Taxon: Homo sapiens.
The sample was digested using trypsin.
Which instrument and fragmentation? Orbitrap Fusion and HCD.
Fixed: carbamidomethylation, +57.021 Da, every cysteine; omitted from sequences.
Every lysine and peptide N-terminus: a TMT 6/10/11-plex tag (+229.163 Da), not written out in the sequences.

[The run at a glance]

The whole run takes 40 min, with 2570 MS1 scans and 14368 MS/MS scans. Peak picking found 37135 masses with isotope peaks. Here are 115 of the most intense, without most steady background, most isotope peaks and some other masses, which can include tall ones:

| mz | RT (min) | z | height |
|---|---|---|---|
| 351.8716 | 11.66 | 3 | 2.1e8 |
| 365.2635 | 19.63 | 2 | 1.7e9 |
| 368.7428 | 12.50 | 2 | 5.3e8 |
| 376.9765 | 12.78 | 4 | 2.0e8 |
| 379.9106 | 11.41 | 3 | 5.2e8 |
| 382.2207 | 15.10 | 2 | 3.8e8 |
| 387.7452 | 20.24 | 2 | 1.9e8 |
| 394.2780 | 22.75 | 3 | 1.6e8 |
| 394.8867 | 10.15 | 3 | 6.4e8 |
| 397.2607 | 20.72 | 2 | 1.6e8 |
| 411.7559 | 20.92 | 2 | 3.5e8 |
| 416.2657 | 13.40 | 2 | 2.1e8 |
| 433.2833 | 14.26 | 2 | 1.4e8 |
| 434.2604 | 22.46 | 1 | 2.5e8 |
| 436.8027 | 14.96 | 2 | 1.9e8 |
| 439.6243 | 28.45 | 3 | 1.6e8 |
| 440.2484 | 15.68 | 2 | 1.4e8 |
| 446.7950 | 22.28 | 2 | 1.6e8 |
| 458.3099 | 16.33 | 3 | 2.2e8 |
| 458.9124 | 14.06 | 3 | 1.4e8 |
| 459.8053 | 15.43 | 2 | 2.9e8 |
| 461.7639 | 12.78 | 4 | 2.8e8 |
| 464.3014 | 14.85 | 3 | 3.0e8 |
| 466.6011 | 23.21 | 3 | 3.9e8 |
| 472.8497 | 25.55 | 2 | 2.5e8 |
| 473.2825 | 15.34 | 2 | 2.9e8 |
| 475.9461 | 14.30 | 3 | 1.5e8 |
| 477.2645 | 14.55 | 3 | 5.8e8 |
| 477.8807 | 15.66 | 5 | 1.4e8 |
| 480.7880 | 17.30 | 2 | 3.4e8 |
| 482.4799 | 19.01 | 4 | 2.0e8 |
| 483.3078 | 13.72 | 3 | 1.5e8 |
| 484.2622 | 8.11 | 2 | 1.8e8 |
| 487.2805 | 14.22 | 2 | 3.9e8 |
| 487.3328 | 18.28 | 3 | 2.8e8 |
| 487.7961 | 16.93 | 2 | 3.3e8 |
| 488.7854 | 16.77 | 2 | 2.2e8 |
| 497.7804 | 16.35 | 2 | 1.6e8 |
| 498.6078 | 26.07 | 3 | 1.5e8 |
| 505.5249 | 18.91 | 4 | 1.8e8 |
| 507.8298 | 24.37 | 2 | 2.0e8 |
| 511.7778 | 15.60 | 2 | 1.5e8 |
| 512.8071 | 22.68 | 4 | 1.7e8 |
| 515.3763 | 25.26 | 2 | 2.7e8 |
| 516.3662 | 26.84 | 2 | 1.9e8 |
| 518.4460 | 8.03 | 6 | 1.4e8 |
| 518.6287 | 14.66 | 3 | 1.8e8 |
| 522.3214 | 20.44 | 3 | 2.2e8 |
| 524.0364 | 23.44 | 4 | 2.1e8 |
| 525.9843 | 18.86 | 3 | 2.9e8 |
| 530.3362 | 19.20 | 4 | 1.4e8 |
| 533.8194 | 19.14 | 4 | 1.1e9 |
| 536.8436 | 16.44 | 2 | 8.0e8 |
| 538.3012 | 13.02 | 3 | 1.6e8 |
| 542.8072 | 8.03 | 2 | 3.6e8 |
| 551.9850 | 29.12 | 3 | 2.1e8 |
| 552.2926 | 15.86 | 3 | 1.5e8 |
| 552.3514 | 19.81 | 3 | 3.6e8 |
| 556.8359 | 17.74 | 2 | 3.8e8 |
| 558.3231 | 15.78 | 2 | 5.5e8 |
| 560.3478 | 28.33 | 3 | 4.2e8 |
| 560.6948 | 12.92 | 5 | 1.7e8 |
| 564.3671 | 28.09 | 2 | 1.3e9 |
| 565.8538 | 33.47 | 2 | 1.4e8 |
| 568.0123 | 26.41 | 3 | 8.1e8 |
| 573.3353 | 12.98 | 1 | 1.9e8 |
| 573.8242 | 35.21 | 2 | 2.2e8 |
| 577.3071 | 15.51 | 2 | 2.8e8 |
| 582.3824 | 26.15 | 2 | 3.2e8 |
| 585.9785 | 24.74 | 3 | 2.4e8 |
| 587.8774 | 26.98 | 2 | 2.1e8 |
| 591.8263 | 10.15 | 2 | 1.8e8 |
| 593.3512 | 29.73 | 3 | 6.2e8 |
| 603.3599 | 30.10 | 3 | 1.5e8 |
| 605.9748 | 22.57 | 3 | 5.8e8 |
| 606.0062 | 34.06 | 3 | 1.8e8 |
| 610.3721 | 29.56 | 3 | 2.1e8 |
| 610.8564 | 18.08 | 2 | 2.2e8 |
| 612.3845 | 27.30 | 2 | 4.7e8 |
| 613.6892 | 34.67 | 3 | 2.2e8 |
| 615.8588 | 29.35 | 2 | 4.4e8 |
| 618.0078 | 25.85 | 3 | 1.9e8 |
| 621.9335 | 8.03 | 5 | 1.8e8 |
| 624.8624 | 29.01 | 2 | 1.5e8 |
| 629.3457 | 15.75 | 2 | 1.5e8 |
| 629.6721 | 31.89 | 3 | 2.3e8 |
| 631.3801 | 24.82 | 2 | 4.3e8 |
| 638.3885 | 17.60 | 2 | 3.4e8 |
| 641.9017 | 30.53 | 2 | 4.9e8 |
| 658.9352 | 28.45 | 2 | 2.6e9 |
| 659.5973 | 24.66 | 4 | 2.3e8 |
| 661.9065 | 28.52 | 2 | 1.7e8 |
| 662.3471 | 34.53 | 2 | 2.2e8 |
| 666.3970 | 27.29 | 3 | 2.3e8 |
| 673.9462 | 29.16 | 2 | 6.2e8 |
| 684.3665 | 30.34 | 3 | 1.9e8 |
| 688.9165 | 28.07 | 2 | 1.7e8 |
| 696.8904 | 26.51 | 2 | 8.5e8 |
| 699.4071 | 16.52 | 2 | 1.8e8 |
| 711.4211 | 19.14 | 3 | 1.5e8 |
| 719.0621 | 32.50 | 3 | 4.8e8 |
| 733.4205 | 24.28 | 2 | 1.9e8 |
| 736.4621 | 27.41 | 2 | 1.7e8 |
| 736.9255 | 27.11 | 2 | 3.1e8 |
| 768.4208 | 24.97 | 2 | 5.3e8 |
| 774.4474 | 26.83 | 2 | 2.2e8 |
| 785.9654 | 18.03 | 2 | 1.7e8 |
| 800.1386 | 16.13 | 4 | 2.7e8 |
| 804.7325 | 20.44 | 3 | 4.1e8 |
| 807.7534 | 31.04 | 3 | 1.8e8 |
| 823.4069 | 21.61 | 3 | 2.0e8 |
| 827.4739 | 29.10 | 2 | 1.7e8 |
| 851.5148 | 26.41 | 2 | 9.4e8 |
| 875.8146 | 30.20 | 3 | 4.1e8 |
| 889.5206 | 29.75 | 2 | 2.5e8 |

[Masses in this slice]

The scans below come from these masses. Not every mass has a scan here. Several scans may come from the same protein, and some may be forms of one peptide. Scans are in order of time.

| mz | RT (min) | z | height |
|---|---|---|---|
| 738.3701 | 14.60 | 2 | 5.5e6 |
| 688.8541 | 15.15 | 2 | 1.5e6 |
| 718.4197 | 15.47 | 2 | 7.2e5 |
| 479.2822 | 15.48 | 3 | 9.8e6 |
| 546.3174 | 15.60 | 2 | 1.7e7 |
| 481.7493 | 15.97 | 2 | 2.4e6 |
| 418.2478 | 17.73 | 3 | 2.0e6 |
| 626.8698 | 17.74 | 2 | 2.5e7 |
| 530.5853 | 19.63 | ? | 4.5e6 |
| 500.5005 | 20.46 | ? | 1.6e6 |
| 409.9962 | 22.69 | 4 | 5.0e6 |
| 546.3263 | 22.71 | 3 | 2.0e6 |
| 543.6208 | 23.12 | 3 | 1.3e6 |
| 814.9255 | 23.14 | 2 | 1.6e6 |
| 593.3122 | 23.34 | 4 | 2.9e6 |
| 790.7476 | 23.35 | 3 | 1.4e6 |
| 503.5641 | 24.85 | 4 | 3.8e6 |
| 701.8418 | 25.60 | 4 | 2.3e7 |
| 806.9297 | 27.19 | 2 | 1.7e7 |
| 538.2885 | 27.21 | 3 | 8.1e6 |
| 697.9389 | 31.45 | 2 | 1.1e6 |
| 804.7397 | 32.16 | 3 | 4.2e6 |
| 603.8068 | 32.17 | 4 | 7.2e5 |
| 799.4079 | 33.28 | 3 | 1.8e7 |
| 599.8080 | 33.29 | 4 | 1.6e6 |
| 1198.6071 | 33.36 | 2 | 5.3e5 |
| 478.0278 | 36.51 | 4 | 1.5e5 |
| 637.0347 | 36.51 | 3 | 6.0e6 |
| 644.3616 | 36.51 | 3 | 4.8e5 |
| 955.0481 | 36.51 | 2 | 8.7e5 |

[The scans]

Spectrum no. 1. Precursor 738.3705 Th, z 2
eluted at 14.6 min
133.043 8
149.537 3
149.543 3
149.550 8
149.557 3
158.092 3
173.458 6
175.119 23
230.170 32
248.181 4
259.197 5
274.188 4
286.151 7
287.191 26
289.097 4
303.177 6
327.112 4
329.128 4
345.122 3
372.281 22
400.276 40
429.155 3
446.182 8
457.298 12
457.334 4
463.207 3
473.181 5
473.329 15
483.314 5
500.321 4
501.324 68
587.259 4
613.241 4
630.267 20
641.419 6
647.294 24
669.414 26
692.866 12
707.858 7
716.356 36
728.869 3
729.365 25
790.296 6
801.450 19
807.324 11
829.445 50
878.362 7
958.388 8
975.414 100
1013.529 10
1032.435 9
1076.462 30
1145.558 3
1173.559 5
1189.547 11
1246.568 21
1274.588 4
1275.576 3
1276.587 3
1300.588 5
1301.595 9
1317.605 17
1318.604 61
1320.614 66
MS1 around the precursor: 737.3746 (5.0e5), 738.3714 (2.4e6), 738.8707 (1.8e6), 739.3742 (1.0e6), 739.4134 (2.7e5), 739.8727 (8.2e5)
Ions assigned: 175.119: y1; 303.177: y2; 463.207: y3; 647.294: y5; 807.324: y6; 878.362: y7; 975.414: y8; 1076.462: y9; 1189.547: y10; 287.191: b1; 400.276: b2; 501.324: b3; 669.414: b5; 829.445: b6; 1013.529: b8; 1173.559: b9; 158.092: y1-NH3; 286.151: y2-NH3; 446.182: y3-NH3; 630.267: y5-NH3; 790.296: y6-NH3; 958.388: y8-NH3; 483.314: b3-H2O; 259.197: a1; 372.281: a2; 473.329: a3; 641.419: a5; 801.450: a6; 1145.558: a9; 729.365: p-H2O++; 289.097: CQ internal; 327.112: CPS-H2O internal; 329.128: PAC internal; 345.122: CPS internal; 473.181: PSCQ internal; 133.043: C(cam) immonium; 230.170: tag ion
Proposed peptide: GLTPACPSCQR - 0.99
Protein: Testis-specific serine kinase substrate (TSKS, Q9UJT2)

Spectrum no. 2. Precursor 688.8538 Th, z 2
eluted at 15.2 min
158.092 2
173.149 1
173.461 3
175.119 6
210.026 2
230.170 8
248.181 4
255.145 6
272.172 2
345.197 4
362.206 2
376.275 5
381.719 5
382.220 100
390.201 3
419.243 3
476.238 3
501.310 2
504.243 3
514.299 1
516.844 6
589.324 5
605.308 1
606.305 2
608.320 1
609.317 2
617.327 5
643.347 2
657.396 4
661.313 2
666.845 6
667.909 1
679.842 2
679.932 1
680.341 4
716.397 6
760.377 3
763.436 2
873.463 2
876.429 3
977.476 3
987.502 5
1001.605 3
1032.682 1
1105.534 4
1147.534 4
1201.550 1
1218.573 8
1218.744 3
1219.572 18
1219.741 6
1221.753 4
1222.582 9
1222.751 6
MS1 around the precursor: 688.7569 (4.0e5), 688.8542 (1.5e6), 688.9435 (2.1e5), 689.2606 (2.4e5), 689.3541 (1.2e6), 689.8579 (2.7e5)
Ions assigned: 175.119: y1; 272.172: y2; 661.313: y5; 760.377: y6; 873.463: y7; 987.502: y8; 390.201: b1; 504.243: b2; 617.327: b3; 716.397: b4; 876.429: b5; 977.476: b6; 1105.534: b7; 158.092: y1-NH3; 255.145: y2-NH3; 382.220: y3-H2O; 362.206: a1; 679.842: p-H2O++; 680.341: p-NH3++; 230.170: tag ion
Proposed peptide: CNIVCTQPR - 0.99
Protein: ATP-dependent RNA helicase DHX29 (DHX29, Q7Z478)

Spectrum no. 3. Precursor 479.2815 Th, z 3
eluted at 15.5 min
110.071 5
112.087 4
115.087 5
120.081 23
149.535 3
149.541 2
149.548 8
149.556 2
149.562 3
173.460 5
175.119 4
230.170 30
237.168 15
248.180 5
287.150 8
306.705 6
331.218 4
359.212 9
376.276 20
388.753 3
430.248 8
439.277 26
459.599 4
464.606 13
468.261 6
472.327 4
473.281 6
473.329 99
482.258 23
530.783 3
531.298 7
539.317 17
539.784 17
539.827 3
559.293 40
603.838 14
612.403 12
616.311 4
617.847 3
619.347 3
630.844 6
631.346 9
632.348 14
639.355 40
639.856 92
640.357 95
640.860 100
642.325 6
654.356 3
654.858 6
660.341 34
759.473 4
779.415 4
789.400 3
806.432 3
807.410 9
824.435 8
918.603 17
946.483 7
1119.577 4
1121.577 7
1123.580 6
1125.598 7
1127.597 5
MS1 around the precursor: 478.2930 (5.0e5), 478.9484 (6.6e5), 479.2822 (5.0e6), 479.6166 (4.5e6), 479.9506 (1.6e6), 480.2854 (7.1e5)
Ions assigned: 376.276: y1; 473.329: y2; 237.168: y2++; 388.753: y4++; 439.277: y5++; 539.317: y7++; 359.212: b1; 430.248: b2; 559.293: b3; 660.341: b4; 807.410: b5; 482.258: b6++; 530.783: b7++; 612.403: y3-NH3; 306.705: y3-NH3++; 759.473: y4-NH3; 642.325: b4-H2O; 789.400: b5-H2O; 946.483: b6-NH3; 331.218: a1; 531.298: a3; 632.348: a4; 779.415: a5; 473.281: p-H2O+++; 112.087: R-NH3 immonium; 120.081: F immonium; 230.170: tag ion
Proposed peptide: EAETFRPK - 0.99
Protein: Cilia- and flagella-associated protein 43 (CFAP43, Q8NDM7)

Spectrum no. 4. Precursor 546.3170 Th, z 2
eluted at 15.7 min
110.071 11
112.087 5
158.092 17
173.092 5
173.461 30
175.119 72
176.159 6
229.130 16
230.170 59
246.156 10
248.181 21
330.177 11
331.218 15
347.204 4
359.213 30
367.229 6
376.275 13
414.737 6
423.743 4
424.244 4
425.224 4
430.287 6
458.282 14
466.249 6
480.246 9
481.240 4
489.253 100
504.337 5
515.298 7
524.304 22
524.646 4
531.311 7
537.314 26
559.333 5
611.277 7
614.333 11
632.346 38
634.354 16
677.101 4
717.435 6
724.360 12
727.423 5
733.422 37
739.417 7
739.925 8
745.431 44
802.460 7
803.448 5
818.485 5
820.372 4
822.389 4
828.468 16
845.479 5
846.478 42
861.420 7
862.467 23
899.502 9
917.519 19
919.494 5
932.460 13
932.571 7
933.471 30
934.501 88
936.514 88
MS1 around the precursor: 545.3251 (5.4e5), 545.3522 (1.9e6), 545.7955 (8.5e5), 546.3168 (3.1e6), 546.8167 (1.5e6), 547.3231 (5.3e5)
Ions assigned: 175.119: y1; 246.156: y2; 347.204: y3; 634.354: y6; 733.422: y7; 359.213: b1; 458.282: b2; 632.346: b4; 745.431: b5; 846.478: b6; 917.519: b7; 158.092: y1-NH3; 229.130: y2-NH3; 330.177: y3-NH3; 614.333: b4-H2O; 727.423: b5-H2O; 828.468: b6-H2O; 899.502: b7-H2O; 331.218: a1; 430.287: a2; 717.435: a5; 818.485: a6; 537.314: p-H2O++; 173.092: TA internal; 112.087: R-NH3 immonium; 230.170: tag ion
Proposed peptide: EVSSLTAR - 0.99
Protein: Testis-specific serine kinase substrate (TSKS, Q9UJT2)

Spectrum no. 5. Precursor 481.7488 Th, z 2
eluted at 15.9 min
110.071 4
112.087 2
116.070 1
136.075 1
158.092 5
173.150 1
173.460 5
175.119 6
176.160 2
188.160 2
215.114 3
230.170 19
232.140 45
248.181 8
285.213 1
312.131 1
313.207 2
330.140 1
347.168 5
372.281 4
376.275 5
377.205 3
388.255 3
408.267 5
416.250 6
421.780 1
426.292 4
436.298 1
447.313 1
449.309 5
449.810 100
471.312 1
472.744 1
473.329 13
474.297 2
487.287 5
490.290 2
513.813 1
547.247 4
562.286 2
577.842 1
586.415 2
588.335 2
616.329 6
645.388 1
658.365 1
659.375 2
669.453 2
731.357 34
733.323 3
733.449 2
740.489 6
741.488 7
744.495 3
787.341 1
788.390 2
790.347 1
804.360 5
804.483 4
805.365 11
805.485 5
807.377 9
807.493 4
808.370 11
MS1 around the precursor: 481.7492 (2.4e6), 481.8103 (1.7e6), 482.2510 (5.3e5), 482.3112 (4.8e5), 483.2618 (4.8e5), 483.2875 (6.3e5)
Ions assigned: 175.119: y1; 232.140: y2; 347.168: y3; 377.205: b1; 616.329: b4; 731.357: b5; 158.092: y1-NH3; 215.114: y2-NH3; 330.140: y3-NH3; 588.335: a4; 472.744: p-H2O++; 112.087: R-NH3 immonium; 230.170: tag ion
Proposed peptide: M[Oxidation]AAPDGR - 0.35
Protein: EF-hand calcium-binding domain-containing protein 4B (CRACR2A, Q9BSW2), if the peptide is right

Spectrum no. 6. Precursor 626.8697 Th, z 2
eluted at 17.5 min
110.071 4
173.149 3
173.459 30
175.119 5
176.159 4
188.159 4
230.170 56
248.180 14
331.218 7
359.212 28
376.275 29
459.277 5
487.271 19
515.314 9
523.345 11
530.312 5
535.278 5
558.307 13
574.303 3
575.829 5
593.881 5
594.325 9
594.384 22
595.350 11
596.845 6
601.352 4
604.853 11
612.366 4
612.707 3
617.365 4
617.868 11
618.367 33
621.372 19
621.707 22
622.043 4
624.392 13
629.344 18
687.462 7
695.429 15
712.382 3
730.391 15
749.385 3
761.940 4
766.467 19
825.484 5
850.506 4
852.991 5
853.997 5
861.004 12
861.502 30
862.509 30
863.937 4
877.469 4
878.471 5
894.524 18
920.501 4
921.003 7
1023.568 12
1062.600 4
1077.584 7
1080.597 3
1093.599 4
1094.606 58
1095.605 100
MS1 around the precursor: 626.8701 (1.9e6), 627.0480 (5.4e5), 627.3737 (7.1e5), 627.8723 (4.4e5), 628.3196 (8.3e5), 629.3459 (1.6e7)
Ions assigned: 376.275: y1; 523.345: y2; 624.392: y3; 695.429: y4; 766.467: y5; 894.524: y6; 359.212: b1; 487.271: b2; 558.307: b3; 629.344: b4; 730.391: b5; 877.469: b6; 712.382: b5-H2O; 331.218: a1; 459.277: a2; 530.312: a3; 601.352: a4; 617.868: p-H2O++; 230.170: tag ion; 878.471: b6 iso1
Proposed peptide: EQAATFK - 0.99
Protein: ATP-dependent RNA helicase DHX29 (DHX29, Q7Z478)

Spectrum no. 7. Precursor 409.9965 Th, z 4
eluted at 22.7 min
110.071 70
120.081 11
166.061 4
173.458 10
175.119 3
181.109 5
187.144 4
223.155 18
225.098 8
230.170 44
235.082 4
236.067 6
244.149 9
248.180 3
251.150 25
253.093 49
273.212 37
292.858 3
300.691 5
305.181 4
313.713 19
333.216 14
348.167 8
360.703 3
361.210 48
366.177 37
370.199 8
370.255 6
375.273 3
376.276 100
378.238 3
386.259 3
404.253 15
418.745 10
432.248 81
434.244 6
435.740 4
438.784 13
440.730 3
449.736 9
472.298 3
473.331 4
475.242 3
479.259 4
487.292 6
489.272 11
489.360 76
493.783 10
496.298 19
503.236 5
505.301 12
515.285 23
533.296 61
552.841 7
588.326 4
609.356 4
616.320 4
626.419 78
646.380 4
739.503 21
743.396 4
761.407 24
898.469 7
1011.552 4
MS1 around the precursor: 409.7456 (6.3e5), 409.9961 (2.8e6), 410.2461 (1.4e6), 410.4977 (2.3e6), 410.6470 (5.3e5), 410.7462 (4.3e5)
Ions assigned: 376.276: y1; 489.360: y2; 626.419: y3; 313.713: y3++; 739.503: y4; 370.255: y4++; 438.784: y5++; 292.858: y5+++; 496.298: y6++; 552.841: y7++; 361.210: b1; 432.248: b2; 533.296: b3; 646.380: b4; 761.407: b5; 898.469: b6; 449.736: b6++; 1011.552: b7; 487.292: y6-H2O++; 515.285: b3-H2O; 743.396: b5-H2O; 440.730: b6-H2O++; 333.216: a1; 404.253: a2; 505.301: a3; 223.155: HL-CO internal; 225.098: DH-CO internal; 251.150: HL internal; 253.093: DH internal; 366.177: LDH internal; 479.259: LDHL internal; 503.236: DHLH internal; 110.071: H immonium; 230.170: tag ion
Proposed peptide: MATLDHLHLK - 0.99
Protein: Testis-specific serine kinase substrate (TSKS, Q9UJT2)

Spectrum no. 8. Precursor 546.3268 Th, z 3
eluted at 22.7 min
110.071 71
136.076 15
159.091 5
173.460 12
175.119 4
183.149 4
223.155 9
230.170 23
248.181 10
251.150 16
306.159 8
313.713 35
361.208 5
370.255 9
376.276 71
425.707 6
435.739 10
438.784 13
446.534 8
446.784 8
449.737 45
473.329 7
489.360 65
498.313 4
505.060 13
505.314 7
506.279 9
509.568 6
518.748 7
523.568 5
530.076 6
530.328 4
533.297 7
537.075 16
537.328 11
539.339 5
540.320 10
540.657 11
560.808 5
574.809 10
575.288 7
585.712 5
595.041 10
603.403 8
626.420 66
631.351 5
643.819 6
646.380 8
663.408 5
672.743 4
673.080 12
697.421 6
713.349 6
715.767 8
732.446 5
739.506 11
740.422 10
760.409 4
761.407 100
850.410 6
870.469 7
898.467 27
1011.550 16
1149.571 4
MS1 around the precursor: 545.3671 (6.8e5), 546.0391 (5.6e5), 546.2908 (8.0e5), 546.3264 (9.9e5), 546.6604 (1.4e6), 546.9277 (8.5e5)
The same neutral mass as scan 7, in a different charge state and at about the same time. The peaks in common include that scan's b7, y1, y2, y3, y3++, y4, y4++ and y5++.
Ions assigned: 376.276: y1; 489.360: y2; 626.420: y3; 313.713: y3++; 739.506: y4; 370.255: y4++; 438.784: y5++; 361.208: b1; 533.297: b3; 646.380: b4; 761.407: b5; 898.467: b6; 449.737: b6++; 1011.550: b7; 506.279: b7++; 574.809: b8++; 631.351: b9++; 870.469: a6; 540.320: p-H2O+++; 223.155: HL-CO internal; 251.150: HL internal; 110.071: H immonium; 230.170: tag ion; 540.657: p-H2O+++ iso1
Proposed peptide: MATLDHLHLK - 0.99
Protein: Testis-specific serine kinase substrate (TSKS, Q9UJT2)

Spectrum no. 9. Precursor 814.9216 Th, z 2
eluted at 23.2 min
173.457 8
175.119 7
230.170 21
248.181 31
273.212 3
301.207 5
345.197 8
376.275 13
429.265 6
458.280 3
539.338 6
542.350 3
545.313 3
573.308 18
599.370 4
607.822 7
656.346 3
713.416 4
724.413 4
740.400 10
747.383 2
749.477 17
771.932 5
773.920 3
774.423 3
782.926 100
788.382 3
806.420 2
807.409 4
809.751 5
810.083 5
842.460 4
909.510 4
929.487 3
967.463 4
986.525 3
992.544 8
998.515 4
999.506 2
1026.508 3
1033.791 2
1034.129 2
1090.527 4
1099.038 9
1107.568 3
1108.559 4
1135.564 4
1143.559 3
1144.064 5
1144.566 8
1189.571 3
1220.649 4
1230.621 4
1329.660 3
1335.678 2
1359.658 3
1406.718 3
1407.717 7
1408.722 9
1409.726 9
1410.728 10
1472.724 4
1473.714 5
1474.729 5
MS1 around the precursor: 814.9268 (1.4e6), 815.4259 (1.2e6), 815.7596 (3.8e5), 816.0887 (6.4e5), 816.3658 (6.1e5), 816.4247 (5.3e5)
Ions assigned: 376.275: y1; 539.338: y2; 749.477: y4; 909.510: y5; 345.197: b1; 458.280: b2; 573.308: b3; 992.544: y6-CH4SO; 1107.568: y7-CH4SO; 1220.649: y8-CH4SO; 656.346: b4-CH4SO; 1026.508: b7-CH4SO; 1189.571: b8-CH4SO; 545.313: a3; 782.926: p-CH4SO++; 230.170: tag ion
Proposed peptide: DLDM[Oxidation]CPLYK - 0.90
Protein: Inactive serine protease 54 (PRSS54, Q6PEW0)

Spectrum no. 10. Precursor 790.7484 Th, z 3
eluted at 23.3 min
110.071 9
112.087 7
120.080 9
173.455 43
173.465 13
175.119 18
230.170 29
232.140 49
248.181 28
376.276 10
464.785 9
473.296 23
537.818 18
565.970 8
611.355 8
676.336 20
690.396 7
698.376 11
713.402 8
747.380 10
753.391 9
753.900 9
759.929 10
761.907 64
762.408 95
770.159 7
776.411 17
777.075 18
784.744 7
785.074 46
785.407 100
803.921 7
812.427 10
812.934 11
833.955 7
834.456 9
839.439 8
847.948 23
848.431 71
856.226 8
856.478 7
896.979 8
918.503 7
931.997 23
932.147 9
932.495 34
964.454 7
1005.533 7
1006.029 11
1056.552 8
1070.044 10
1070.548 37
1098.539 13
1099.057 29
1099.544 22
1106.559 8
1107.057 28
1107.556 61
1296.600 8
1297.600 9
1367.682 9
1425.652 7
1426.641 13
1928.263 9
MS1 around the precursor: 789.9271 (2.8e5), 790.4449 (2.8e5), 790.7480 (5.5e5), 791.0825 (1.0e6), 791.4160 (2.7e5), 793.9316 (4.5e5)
Ions assigned: 175.119: y1; 232.140: y2; 676.336: y6; 747.380: y7; 848.431: y8; 1296.600: y11; 1425.652: y12; 473.296: b4++; 537.818: b5++; 611.355: b6++; 761.907: b8++; 812.427: b9++; 847.948: b10++; 931.997: b12++; 1005.533: b13++; 1070.044: b14++; 1098.539: b15++; 464.785: b4-NH3++; 753.391: b8-NH3++; 803.921: b9-NH3++; 839.439: b10-NH3++; 784.744: p-H2O+++; 785.074: p-NH3+++; 112.087: R-NH3 immonium; 120.080: F immonium; 230.170: tag ion; 762.408: b8++ iso1; 785.407: p-NH3+++ iso1; 812.934: b9++ iso1; 932.495: b12++ iso1; 1006.029: b13++ iso1; 1297.600: y11 iso1
Proposed peptide: SKRDEFWDTAPAFEGR - 0.99
Protein: Ubiquitin domain-containing protein 1 (UBTD1, Q9HAC8) (or a close relative)

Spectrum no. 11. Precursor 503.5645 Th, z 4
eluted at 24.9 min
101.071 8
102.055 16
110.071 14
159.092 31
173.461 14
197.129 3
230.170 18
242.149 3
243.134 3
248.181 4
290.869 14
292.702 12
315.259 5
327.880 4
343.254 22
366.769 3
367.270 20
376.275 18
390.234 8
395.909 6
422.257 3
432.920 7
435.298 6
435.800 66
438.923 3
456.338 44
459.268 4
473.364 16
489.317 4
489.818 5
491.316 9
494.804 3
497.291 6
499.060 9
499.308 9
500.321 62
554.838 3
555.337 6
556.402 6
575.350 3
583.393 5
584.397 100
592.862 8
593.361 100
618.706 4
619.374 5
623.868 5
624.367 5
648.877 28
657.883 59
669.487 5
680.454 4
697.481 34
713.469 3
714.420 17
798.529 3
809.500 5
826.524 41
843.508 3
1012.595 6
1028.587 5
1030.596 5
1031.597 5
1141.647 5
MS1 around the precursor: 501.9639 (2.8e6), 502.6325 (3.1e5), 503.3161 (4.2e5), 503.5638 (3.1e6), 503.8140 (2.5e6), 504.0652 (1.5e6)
Ions assigned: 376.275: y1; 367.270: y2++; 435.800: y3++; 290.869: y3+++; 500.321: y4++; 593.361: y5++; 395.909: y5+++; 657.883: y6++; 438.923: y6+++; 714.420: y7++; 343.254: b1; 456.338: b2; 584.397: b3; 697.481: b4; 826.524: b5; 1012.595: b6; 1141.647: b7; 491.316: y4-H2O++; 648.877: y6-H2O++; 680.454: b4-NH3; 809.500: b5-NH3; 315.259: a1; 556.402: a3; 669.487: a4; 798.529: a5; 499.060: p-H2O++++; 499.308: p-NH3++++; 242.149: LQ internal; 243.134: IE internal; 624.367: EHK internal; 101.071: Q immonium; 102.055: E immonium; 110.071: H immonium; 159.092: W immonium; 230.170: tag ion
Proposed peptide: ILQIEWEHKK - 0.99
Protein: Cilia- and flagella-associated protein 43 (CFAP43, Q8NDM7)

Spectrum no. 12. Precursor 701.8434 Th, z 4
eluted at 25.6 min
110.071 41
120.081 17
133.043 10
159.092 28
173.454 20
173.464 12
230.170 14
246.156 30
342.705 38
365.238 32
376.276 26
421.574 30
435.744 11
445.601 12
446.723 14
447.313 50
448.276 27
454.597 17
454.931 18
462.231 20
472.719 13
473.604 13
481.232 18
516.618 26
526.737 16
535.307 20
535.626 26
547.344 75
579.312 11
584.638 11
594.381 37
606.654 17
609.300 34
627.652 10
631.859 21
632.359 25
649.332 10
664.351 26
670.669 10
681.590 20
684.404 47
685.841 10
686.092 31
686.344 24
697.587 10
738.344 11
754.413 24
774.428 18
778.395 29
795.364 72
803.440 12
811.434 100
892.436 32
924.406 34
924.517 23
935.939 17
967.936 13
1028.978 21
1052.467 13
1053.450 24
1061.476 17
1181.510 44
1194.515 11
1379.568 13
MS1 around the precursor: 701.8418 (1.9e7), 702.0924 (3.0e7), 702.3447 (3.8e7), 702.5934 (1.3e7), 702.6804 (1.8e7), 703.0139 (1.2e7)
Ions assigned: nothing assigned
Proposed peptide: not identified

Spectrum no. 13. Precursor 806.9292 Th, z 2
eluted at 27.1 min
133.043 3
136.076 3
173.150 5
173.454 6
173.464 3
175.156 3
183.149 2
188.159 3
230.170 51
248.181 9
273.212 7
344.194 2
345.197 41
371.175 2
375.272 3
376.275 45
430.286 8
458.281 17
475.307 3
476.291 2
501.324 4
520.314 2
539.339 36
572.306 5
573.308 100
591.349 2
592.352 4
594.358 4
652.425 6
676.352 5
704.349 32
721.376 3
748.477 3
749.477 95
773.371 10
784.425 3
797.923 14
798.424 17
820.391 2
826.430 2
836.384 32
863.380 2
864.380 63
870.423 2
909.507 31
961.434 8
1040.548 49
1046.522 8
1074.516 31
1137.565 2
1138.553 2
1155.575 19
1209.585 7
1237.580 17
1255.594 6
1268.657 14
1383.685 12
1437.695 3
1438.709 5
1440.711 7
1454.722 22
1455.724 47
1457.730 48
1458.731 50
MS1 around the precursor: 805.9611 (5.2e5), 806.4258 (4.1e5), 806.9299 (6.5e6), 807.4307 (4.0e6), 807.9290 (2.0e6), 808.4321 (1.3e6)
Compared with scan 9, the neutral mass is about 15.98 Da lighter. Shared peaks include that scan's b1, b2, b3, y1, y2, y4 and y5.
Ions assigned: 376.275: y1; 539.339: y2; 652.425: y3; 749.477: y4; 909.507: y5; 1040.548: y6; 1155.575: y7; 1268.657: y8; 345.197: b1; 458.281: b2; 573.308: b3; 704.349: b4; 864.380: b5; 961.434: b6; 1074.516: b7; 1237.580: b8; 1137.565: y7-H2O; 1138.553: y7-NH3; 430.286: a2; 676.352: a4; 836.384: a5; 1046.522: a7; 1209.585: a8; 797.923: p-H2O++; 371.175: CPL internal; 133.043: C(cam) immonium; 136.076: Y immonium; 230.170: tag ion; 798.424: p-H2O++ iso1
Proposed peptide: DLDMCPLYK - 0.99
Protein: Inactive serine protease 54 (PRSS54, Q6PEW0)

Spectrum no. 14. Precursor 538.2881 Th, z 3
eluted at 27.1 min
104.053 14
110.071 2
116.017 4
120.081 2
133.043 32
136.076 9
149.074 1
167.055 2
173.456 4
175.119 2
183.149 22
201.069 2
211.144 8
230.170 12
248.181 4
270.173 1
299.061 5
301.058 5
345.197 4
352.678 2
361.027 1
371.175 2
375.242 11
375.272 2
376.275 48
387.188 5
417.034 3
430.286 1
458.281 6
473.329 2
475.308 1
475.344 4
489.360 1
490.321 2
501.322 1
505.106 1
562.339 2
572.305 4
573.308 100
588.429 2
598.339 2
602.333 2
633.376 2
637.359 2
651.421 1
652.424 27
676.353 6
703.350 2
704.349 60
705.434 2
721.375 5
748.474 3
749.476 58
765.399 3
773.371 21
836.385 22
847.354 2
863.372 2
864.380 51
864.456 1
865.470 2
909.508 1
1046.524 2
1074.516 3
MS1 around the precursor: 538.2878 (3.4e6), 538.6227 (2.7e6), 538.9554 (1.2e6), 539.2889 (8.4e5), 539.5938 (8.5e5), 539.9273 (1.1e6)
The same neutral mass as scan 13, in a different charge state and at about the same time. Recurring here: scan 13's b3, b4, b5, b7, y1, y3, y4 and y5.
Ions assigned: 376.275: y1; 270.173: y2++; 652.424: y3; 749.476: y4; 375.242: y4++; 909.508: y5; 345.197: b1; 458.281: b2; 573.308: b3; 704.349: b4; 864.380: b5; 1074.516: b7; 430.286: a2; 676.353: a4; 836.385: a5; 1046.524: a7; 183.149: PL-CO internal; 211.144: PL internal; 371.175: CPL internal; 104.053: M immonium; 133.043: C(cam) immonium; 136.076: Y immonium; 230.170: tag ion
Proposed peptide: DLDMCPLYK - 0.99
Protein: Inactive serine protease 54 (PRSS54, Q6PEW0)

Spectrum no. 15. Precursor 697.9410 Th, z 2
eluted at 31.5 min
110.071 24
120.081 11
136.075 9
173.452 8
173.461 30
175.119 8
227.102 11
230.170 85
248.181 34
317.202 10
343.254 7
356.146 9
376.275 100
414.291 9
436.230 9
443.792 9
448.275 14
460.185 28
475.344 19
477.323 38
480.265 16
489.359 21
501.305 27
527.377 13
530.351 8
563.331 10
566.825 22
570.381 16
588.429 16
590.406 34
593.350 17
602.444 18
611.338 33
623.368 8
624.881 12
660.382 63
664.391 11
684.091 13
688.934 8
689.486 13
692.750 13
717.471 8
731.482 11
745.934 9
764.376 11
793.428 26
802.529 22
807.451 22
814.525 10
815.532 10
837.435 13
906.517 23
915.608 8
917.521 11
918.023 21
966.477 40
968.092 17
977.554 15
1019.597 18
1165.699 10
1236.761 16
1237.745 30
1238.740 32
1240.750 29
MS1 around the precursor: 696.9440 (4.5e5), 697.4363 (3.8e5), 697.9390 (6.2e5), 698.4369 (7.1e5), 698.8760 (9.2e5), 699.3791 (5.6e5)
Ions assigned: 376.275: y1; 489.359: y2; 602.444: y3; 731.482: y4; 802.529: y5; 915.608: y6; 317.202: b1; 480.265: b2; 593.350: b3; 664.391: b4; 793.428: b5; 906.517: b6; 1019.597: b7; 688.934: p-H2O++; 136.075: Y immonium; 230.170: tag ion
Proposed peptide: SYLAELIK - 0.99
Protein: Cilia- and flagella-associated protein 43 (CFAP43, Q8NDM7)

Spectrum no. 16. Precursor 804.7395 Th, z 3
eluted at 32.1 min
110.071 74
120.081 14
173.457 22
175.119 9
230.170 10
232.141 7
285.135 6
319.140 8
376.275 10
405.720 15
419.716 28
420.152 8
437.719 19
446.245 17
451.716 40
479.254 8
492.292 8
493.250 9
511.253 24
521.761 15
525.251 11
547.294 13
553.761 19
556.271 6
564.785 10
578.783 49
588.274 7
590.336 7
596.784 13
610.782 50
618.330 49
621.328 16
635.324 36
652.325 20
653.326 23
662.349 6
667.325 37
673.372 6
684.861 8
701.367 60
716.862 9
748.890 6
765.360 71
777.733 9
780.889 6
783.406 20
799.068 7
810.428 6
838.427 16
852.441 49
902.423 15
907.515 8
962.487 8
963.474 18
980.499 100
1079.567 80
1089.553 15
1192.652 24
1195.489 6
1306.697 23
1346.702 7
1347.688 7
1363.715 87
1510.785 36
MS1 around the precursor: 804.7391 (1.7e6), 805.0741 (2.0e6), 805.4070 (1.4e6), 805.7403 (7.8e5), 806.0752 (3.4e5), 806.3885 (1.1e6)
Ions assigned: 175.119: y1; 232.141: y2; 492.292: y4; 652.325: y5; 852.441: y7; 980.499: y8; 1079.567: y9; 1192.652: y10; 1306.697: y11; 1363.715: y12; 1510.785: y13; 446.245: b2; 547.294: b3; 618.330: b4; 765.360: b5; 902.423: b6; 451.716: b6++; 525.251: b7++; 553.761: b8++; 610.782: b9++; 667.325: b10++; 716.862: b11++; 780.889: b12++; 962.487: y8-H2O; 963.474: y8-NH3; 1346.702: y12-NH3; 701.367: b5-CH4SO; 838.427: b6-CH4SO; 590.336: a4; 783.406: p-CH4SO+++; 799.068: p-NH3+++; 285.135: HF internal; 319.140: FGN internal; 110.071: H immonium; 120.081: F immonium; 230.170: tag ion
Proposed peptide: TDTAM[Oxidation]HFGNLVQSICFLGR - 0.99
Protein: Inactive serine protease 54 (PRSS54, Q6PEW0)

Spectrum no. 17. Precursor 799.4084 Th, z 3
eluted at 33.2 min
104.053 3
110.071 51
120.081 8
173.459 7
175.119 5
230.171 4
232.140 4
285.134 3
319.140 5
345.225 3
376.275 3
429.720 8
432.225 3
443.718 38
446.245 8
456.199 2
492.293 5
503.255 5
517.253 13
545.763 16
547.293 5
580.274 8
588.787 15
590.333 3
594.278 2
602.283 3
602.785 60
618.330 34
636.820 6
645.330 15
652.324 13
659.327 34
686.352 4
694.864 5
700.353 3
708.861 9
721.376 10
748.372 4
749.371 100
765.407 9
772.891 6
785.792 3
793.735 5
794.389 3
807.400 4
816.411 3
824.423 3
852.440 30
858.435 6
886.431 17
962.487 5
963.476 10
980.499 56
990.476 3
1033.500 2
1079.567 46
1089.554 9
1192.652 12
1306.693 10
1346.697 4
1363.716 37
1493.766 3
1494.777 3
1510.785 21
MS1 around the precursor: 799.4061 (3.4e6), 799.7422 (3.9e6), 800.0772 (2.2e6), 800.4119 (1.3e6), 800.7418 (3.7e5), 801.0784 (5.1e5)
Relative to scan 16, the neutral mass is about 15.99 Da lighter. Recurring here: scan 16's y5, y7, y8, y9, y10, y11, y12 and y13. Shifted by that mass, divided by the ion's charge: that scan's b5 to 749.371, b6 to 886.431, b6++ to 443.718, b7++ to 517.253, b8++ to 545.763.
Ions assigned: 175.119: y1; 232.140: y2; 345.225: y3; 492.293: y4; 652.324: y5; 765.407: y6; 852.440: y7; 980.499: y8; 1079.567: y9; 1192.652: y10; 1306.693: y11; 1363.716: y12; 1510.785: y13; 824.423: y14++; 446.245: b2; 547.293: b3; 618.330: b4; 749.371: b5; 886.431: b6; 443.718: b6++; 1033.500: b7; 517.253: b7++; 545.763: b8++; 602.785: b9++; 659.327: b10++; 708.861: b11++; 772.891: b12++; 816.411: b13++; 962.487: y8-H2O; 963.476: y8-NH3; 1346.697: y12-NH3; 1493.766: y13-NH3; 700.353: b11-NH3++; 807.400: b13-H2O++; 590.333: a4; 721.376: a5; 858.435: a6; 793.735: p-NH3+++; 285.134: HF internal; 319.140: FGN internal; 432.225: FGNL internal; 456.199: HFGN internal; 104.053: M immonium; 110.071: H immonium; 120.081: F immonium; 230.171: tag ion; 1494.777: y13-NH3 iso1
Proposed peptide: TDTAMHFGNLVQSICFLGR - 0.99
Protein: Inactive serine protease 54 (PRSS54, Q6PEW0)

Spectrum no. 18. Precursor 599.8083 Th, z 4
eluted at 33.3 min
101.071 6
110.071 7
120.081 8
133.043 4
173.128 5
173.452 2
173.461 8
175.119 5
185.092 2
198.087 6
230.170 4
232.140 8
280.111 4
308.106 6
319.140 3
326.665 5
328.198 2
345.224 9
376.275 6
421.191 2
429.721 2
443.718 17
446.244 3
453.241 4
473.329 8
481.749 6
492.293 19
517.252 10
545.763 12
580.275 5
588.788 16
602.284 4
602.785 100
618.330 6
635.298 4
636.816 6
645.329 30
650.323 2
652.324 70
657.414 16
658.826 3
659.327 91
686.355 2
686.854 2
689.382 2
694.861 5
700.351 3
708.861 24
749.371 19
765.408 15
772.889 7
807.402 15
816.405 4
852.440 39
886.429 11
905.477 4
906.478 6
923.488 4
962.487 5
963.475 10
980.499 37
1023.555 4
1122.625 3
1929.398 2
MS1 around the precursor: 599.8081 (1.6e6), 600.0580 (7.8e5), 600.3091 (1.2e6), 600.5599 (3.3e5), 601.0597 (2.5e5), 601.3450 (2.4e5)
Same neutral mass as scan 17, at another charge and at about the same time. Recurring here: that scan's y1, y2, y3, y4, y5, y6, y7 and y8.
Ions assigned: 175.119: y1; 232.140: y2; 345.224: y3; 492.293: y4; 652.324: y5; 326.665: y5++; 765.408: y6; 852.440: y7; 980.499: y8; 446.244: b2; 618.330: b4; 749.371: b5; 886.429: b6; 443.718: b6++; 517.252: b7++; 545.763: b8++; 602.785: b9++; 659.327: b10++; 708.861: b11++; 772.889: b12++; 816.405: b13++; 328.198: y3-NH3; 635.298: y5-NH3; 962.487: y8-H2O; 963.475: y8-NH3; 481.749: y8-H2O++; 650.323: b10-H2O++; 700.351: b11-NH3++; 807.402: b13-H2O++; 280.111: CF-CO internal; 308.106: CF internal; 319.140: FGN internal; 421.191: ICF internal; 101.071: Q immonium; 110.071: H immonium; 120.081: F immonium; 133.043: C(cam) immonium; 230.170: tag ion
Proposed peptide: TDTAMHFGNLVQSICFLGR - 0.99
Protein: Inactive serine protease 54 (PRSS54, Q6PEW0)

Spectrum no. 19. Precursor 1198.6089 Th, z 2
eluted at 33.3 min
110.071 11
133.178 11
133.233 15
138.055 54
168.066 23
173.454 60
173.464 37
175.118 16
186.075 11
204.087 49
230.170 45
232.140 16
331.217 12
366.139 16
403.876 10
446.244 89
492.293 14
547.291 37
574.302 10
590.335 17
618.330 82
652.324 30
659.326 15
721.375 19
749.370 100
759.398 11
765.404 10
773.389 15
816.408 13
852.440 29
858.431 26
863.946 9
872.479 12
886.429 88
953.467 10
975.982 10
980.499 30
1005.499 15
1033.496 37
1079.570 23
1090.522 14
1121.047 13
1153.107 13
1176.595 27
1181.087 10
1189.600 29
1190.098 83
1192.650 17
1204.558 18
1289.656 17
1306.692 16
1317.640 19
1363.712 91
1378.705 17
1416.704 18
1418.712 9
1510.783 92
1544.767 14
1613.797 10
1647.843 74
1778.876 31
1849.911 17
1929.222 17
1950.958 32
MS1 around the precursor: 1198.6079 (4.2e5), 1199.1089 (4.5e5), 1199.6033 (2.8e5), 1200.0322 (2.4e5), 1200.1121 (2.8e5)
The same neutral mass as scan 17, in a different charge state and at about the same time. Shared peaks include that scan's y6, y7, y8, y9, y10, y11, y12 and y13.
Ions assigned: 175.118: y1; 232.140: y2; 492.293: y4; 652.324: y5; 765.404: y6; 852.440: y7; 980.499: y8; 1079.570: y9; 1192.650: y10; 1306.692: y11; 1363.712: y12; 1510.783: y13; 1647.843: y14; 1778.876: y15; 1849.911: y16; 1950.958: y17; 975.982: y17++; 331.217: b1; 446.244: b2; 547.291: b3; 618.330: b4; 749.370: b5; 886.429: b6; 1033.496: b7; 1090.522: b8; 1204.558: b9; 1317.640: b10; 659.326: b10++; 1416.704: b11; 1544.767: b12; 816.408: b13++; 1289.656: y11-NH3; 1613.797: b13-H2O; 863.946: b14-H2O++; 590.335: a4; 721.375: a5; 858.431: a6; 1005.499: a7; 1189.600: p-H2O++; 1190.098: p-NH3++; 110.071: H immonium; 230.170: tag ion
Proposed peptide: TDTAMHFGNLVQSICFLGR - 0.99
Protein: Inactive serine protease 54 (PRSS54, Q6PEW0)

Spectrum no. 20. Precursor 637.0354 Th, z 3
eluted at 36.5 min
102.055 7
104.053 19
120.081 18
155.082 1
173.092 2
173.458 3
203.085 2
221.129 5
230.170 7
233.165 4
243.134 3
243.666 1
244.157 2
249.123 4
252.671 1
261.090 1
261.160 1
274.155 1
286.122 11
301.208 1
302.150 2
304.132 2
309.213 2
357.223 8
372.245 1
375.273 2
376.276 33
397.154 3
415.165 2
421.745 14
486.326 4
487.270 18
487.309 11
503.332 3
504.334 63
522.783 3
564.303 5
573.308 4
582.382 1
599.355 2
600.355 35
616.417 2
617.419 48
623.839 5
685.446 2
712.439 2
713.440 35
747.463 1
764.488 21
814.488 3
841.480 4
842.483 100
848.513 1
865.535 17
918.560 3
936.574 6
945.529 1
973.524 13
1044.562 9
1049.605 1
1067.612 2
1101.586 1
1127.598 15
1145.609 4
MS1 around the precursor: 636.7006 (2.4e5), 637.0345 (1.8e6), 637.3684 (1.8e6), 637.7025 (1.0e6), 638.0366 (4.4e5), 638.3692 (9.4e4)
Ions assigned: 376.276: y1; 504.334: y2; 252.671: y2++; 617.419: y3; 309.213: y3++; 764.488: y4; 865.535: y5; 936.574: y6; 1067.612: y7; 301.208: b1; 372.245: b2; 487.270: b3; 600.355: b4; 713.440: b5; 842.483: b6; 973.524: b7; 1044.562: b8; 1145.609: b9; 486.326: y2-H2O; 487.309: y2-NH3; 244.157: y2-NH3++; 747.463: y4-NH3; 848.513: y5-NH3; 918.560: y6-H2O; 1049.605: y7-H2O; 1127.598: b9-H2O; 685.446: a5; 814.488: a6; 945.529: a7; 155.082: AT-H2O internal; 173.092: AT internal; 203.085: MA internal; 221.129: TF-CO internal; 233.165: FL-CO internal; 243.134: LE internal; 249.123: TF internal; 261.090: EM internal; 261.160: FL internal; 286.122: MAT-H2O internal; 304.132: MAT internal; 102.055: E immonium; 104.053: M immonium; 120.081: F immonium; 230.170: tag ion
Proposed peptide: AADLLEMATFLQK - 0.99
Protein: Cilia- and flagella-associated protein 43 (CFAP43, Q8NDM7)

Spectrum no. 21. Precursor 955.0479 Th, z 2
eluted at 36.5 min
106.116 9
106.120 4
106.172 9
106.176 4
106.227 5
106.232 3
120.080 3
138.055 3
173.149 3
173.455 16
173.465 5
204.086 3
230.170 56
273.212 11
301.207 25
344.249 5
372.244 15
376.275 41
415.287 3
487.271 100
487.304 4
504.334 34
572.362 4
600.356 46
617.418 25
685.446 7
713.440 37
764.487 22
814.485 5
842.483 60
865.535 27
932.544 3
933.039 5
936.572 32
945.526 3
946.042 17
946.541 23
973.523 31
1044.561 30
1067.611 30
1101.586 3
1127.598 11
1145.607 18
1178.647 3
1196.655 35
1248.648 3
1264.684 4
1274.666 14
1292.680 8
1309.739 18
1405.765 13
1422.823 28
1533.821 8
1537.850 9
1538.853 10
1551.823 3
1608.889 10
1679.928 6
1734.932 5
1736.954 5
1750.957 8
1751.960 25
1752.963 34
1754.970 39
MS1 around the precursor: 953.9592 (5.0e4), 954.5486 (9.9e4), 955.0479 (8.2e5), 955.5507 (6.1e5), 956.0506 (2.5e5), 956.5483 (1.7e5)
The same neutral mass as scan 20, in a different charge state and at about the same time. The peaks in common include that scan's b9, y1, y2, y3, y4, y5, y6 and y7.
Ions assigned: 376.275: y1; 504.334: y2; 617.418: y3; 764.487: y4; 865.535: y5; 936.572: y6; 1067.611: y7; 1196.655: y8; 1309.739: y9; 1422.823: y10; 1537.850: y11; 1608.889: y12; 301.207: b1; 372.244: b2; 487.271: b3; 600.356: b4; 713.440: b5; 842.483: b6; 973.523: b7; 1044.561: b8; 1145.607: b9; 1292.680: b10; 1405.765: b11; 1533.821: b12; 487.304: y2-NH3; 1178.647: y8-H2O; 1127.598: b9-H2O; 1274.666: b10-H2O; 273.212: a1; 344.249: a2; 572.362: a4; 685.446: a5; 814.485: a6; 945.526: a7; 1264.684: a10; 946.042: p-H2O++; 946.541: p-NH3++; 120.080: F immonium; 230.170: tag ion; 1538.853: y11 iso1
Proposed peptide: AADLLEMATFLQK - 0.99
Protein: Cilia- and flagella-associated protein 43 (CFAP43, Q8NDM7)

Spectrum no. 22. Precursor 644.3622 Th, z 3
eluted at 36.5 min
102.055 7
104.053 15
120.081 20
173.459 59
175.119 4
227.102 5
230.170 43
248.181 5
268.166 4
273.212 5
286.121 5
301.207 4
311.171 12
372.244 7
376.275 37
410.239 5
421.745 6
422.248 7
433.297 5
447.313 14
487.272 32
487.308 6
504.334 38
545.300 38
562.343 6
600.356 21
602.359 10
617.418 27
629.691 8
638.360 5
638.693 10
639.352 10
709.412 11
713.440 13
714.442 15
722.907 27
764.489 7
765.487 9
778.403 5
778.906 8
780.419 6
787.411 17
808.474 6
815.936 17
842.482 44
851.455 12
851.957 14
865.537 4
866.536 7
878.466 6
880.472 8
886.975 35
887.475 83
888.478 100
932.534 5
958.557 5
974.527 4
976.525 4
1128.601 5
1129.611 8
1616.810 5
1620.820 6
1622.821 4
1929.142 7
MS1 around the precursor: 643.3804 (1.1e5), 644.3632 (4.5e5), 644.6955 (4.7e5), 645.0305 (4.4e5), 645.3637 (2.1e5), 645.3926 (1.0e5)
Ions assigned: nothing assigned
Proposed peptide: no confident match

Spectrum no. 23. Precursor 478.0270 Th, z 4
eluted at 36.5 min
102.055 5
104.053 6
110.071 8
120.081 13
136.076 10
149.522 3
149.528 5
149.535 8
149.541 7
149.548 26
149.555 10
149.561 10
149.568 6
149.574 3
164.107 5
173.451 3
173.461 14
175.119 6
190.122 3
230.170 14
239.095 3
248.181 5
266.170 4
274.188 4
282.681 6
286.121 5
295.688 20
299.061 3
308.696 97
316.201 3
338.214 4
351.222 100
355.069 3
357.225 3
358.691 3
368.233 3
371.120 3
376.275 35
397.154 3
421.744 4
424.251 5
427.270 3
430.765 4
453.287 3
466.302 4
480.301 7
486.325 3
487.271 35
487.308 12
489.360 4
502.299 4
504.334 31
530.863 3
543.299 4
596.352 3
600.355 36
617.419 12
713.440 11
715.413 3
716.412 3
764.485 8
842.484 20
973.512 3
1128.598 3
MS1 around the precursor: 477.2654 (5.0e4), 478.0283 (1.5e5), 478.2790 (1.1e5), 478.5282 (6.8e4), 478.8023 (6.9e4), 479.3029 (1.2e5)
The same neutral mass as scan 21, in a different charge state and at about the same time. Shared peaks include scan 21's b3, b4, b5, b6, y1, y2, y3 and y4.
Ions assigned: 376.275: y1; 504.334: y2; 617.419: y3; 764.485: y4; 487.271: b3; 600.355: b4; 713.440: b5; 842.484: b6; 486.325: y2-H2O; 487.308: y2-NH3; 102.055: E immonium; 104.053: M immonium; 120.081: F immonium; 230.170: tag ion
Proposed peptide: AADLLEMATFLQK - 0.99
Protein: Cilia- and flagella-associated protein 43 (CFAP43, Q8NDM7)

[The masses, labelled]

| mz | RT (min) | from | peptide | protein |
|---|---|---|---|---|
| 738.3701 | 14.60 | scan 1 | GLTPACPSCQR | TSKS |
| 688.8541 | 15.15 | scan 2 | CNIVCTQPR | DHX29 |
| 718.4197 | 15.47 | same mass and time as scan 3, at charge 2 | EAETFRPK | CFAP43 |
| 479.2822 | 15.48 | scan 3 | EAETFRPK | CFAP43 |
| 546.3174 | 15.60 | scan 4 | EVSSLTAR | TSKS |
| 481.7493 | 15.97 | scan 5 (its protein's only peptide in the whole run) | M[Oxidation]AAPDGR (only a guess) | CRACR2A, if the peptide is right (rests on one peptide) |
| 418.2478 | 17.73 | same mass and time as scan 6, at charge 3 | EQAATFK | DHX29 |
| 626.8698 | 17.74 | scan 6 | EQAATFK | DHX29 |
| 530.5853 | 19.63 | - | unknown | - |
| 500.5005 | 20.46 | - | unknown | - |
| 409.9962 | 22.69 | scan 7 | MATLDHLHLK | TSKS |
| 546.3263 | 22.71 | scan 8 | MATLDHLHLK | TSKS |
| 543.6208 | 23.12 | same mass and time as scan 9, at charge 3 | DLDM[Oxidation]CPLYK | PRSS54 |
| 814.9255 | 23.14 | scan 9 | DLDM[Oxidation]CPLYK | PRSS54 |
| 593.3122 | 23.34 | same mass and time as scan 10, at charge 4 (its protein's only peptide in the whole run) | SKRDEFWDTAPAFEGR | UBTD1 (or a close relative) (rests on one peptide) |
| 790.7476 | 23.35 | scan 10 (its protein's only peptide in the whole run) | SKRDEFWDTAPAFEGR | UBTD1 (or a close relative) (rests on one peptide) |
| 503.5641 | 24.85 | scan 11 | ILQIEWEHKK | CFAP43 |
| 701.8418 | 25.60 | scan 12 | unknown | - |
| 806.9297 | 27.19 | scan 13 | DLDMCPLYK | PRSS54 |
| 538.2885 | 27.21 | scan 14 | DLDMCPLYK | PRSS54 |
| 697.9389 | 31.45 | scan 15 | SYLAELIK | CFAP43 |
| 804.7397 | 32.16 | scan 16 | TDTAM[Oxidation]HFGNLVQSICFLGR | PRSS54 |
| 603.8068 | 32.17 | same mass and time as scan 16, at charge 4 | TDTAM[Oxidation]HFGNLVQSICFLGR | PRSS54 |
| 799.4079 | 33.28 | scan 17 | TDTAMHFGNLVQSICFLGR | PRSS54 |
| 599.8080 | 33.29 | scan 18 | TDTAMHFGNLVQSICFLGR | PRSS54 |
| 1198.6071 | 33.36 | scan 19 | TDTAMHFGNLVQSICFLGR | PRSS54 |
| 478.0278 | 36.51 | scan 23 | AADLLEMATFLQK | CFAP43 |
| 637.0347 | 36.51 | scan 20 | AADLLEMATFLQK | CFAP43 |
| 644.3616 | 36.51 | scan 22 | unknown | - |
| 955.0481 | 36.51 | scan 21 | AADLLEMATFLQK | CFAP43 |

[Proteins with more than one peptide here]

- Scans 1, 4, 7 and 8: 3 peptides of Testis-specific serine kinase substrate (TSKS, Q9UJT2). These scans cover residues 333-340, 483-493 and 544-553 of its 592 residues.
- Scans 2 and 6: 2 peptides of ATP-dependent RNA helicase DHX29 (DHX29, Q7Z478). These scans cover residues 276-282 and 623-631 of its 1369 residues.
- Scans 3, 11, 15, 20, 21 and 23: 4 peptides of Cilia- and flagella-associated protein 43 (CFAP43, Q8NDM7). These scans cover residues 240-247, 875-882, 1391-1403 and 1497-1506 of its 1665 residues.
- Scans 9, 13, 14, 16, 17, 18 and 19: 2 peptides of Inactive serine protease 54 (PRSS54, Q6PEW0). These scans cover residues 135-153 and 191-199 of its 395 residues.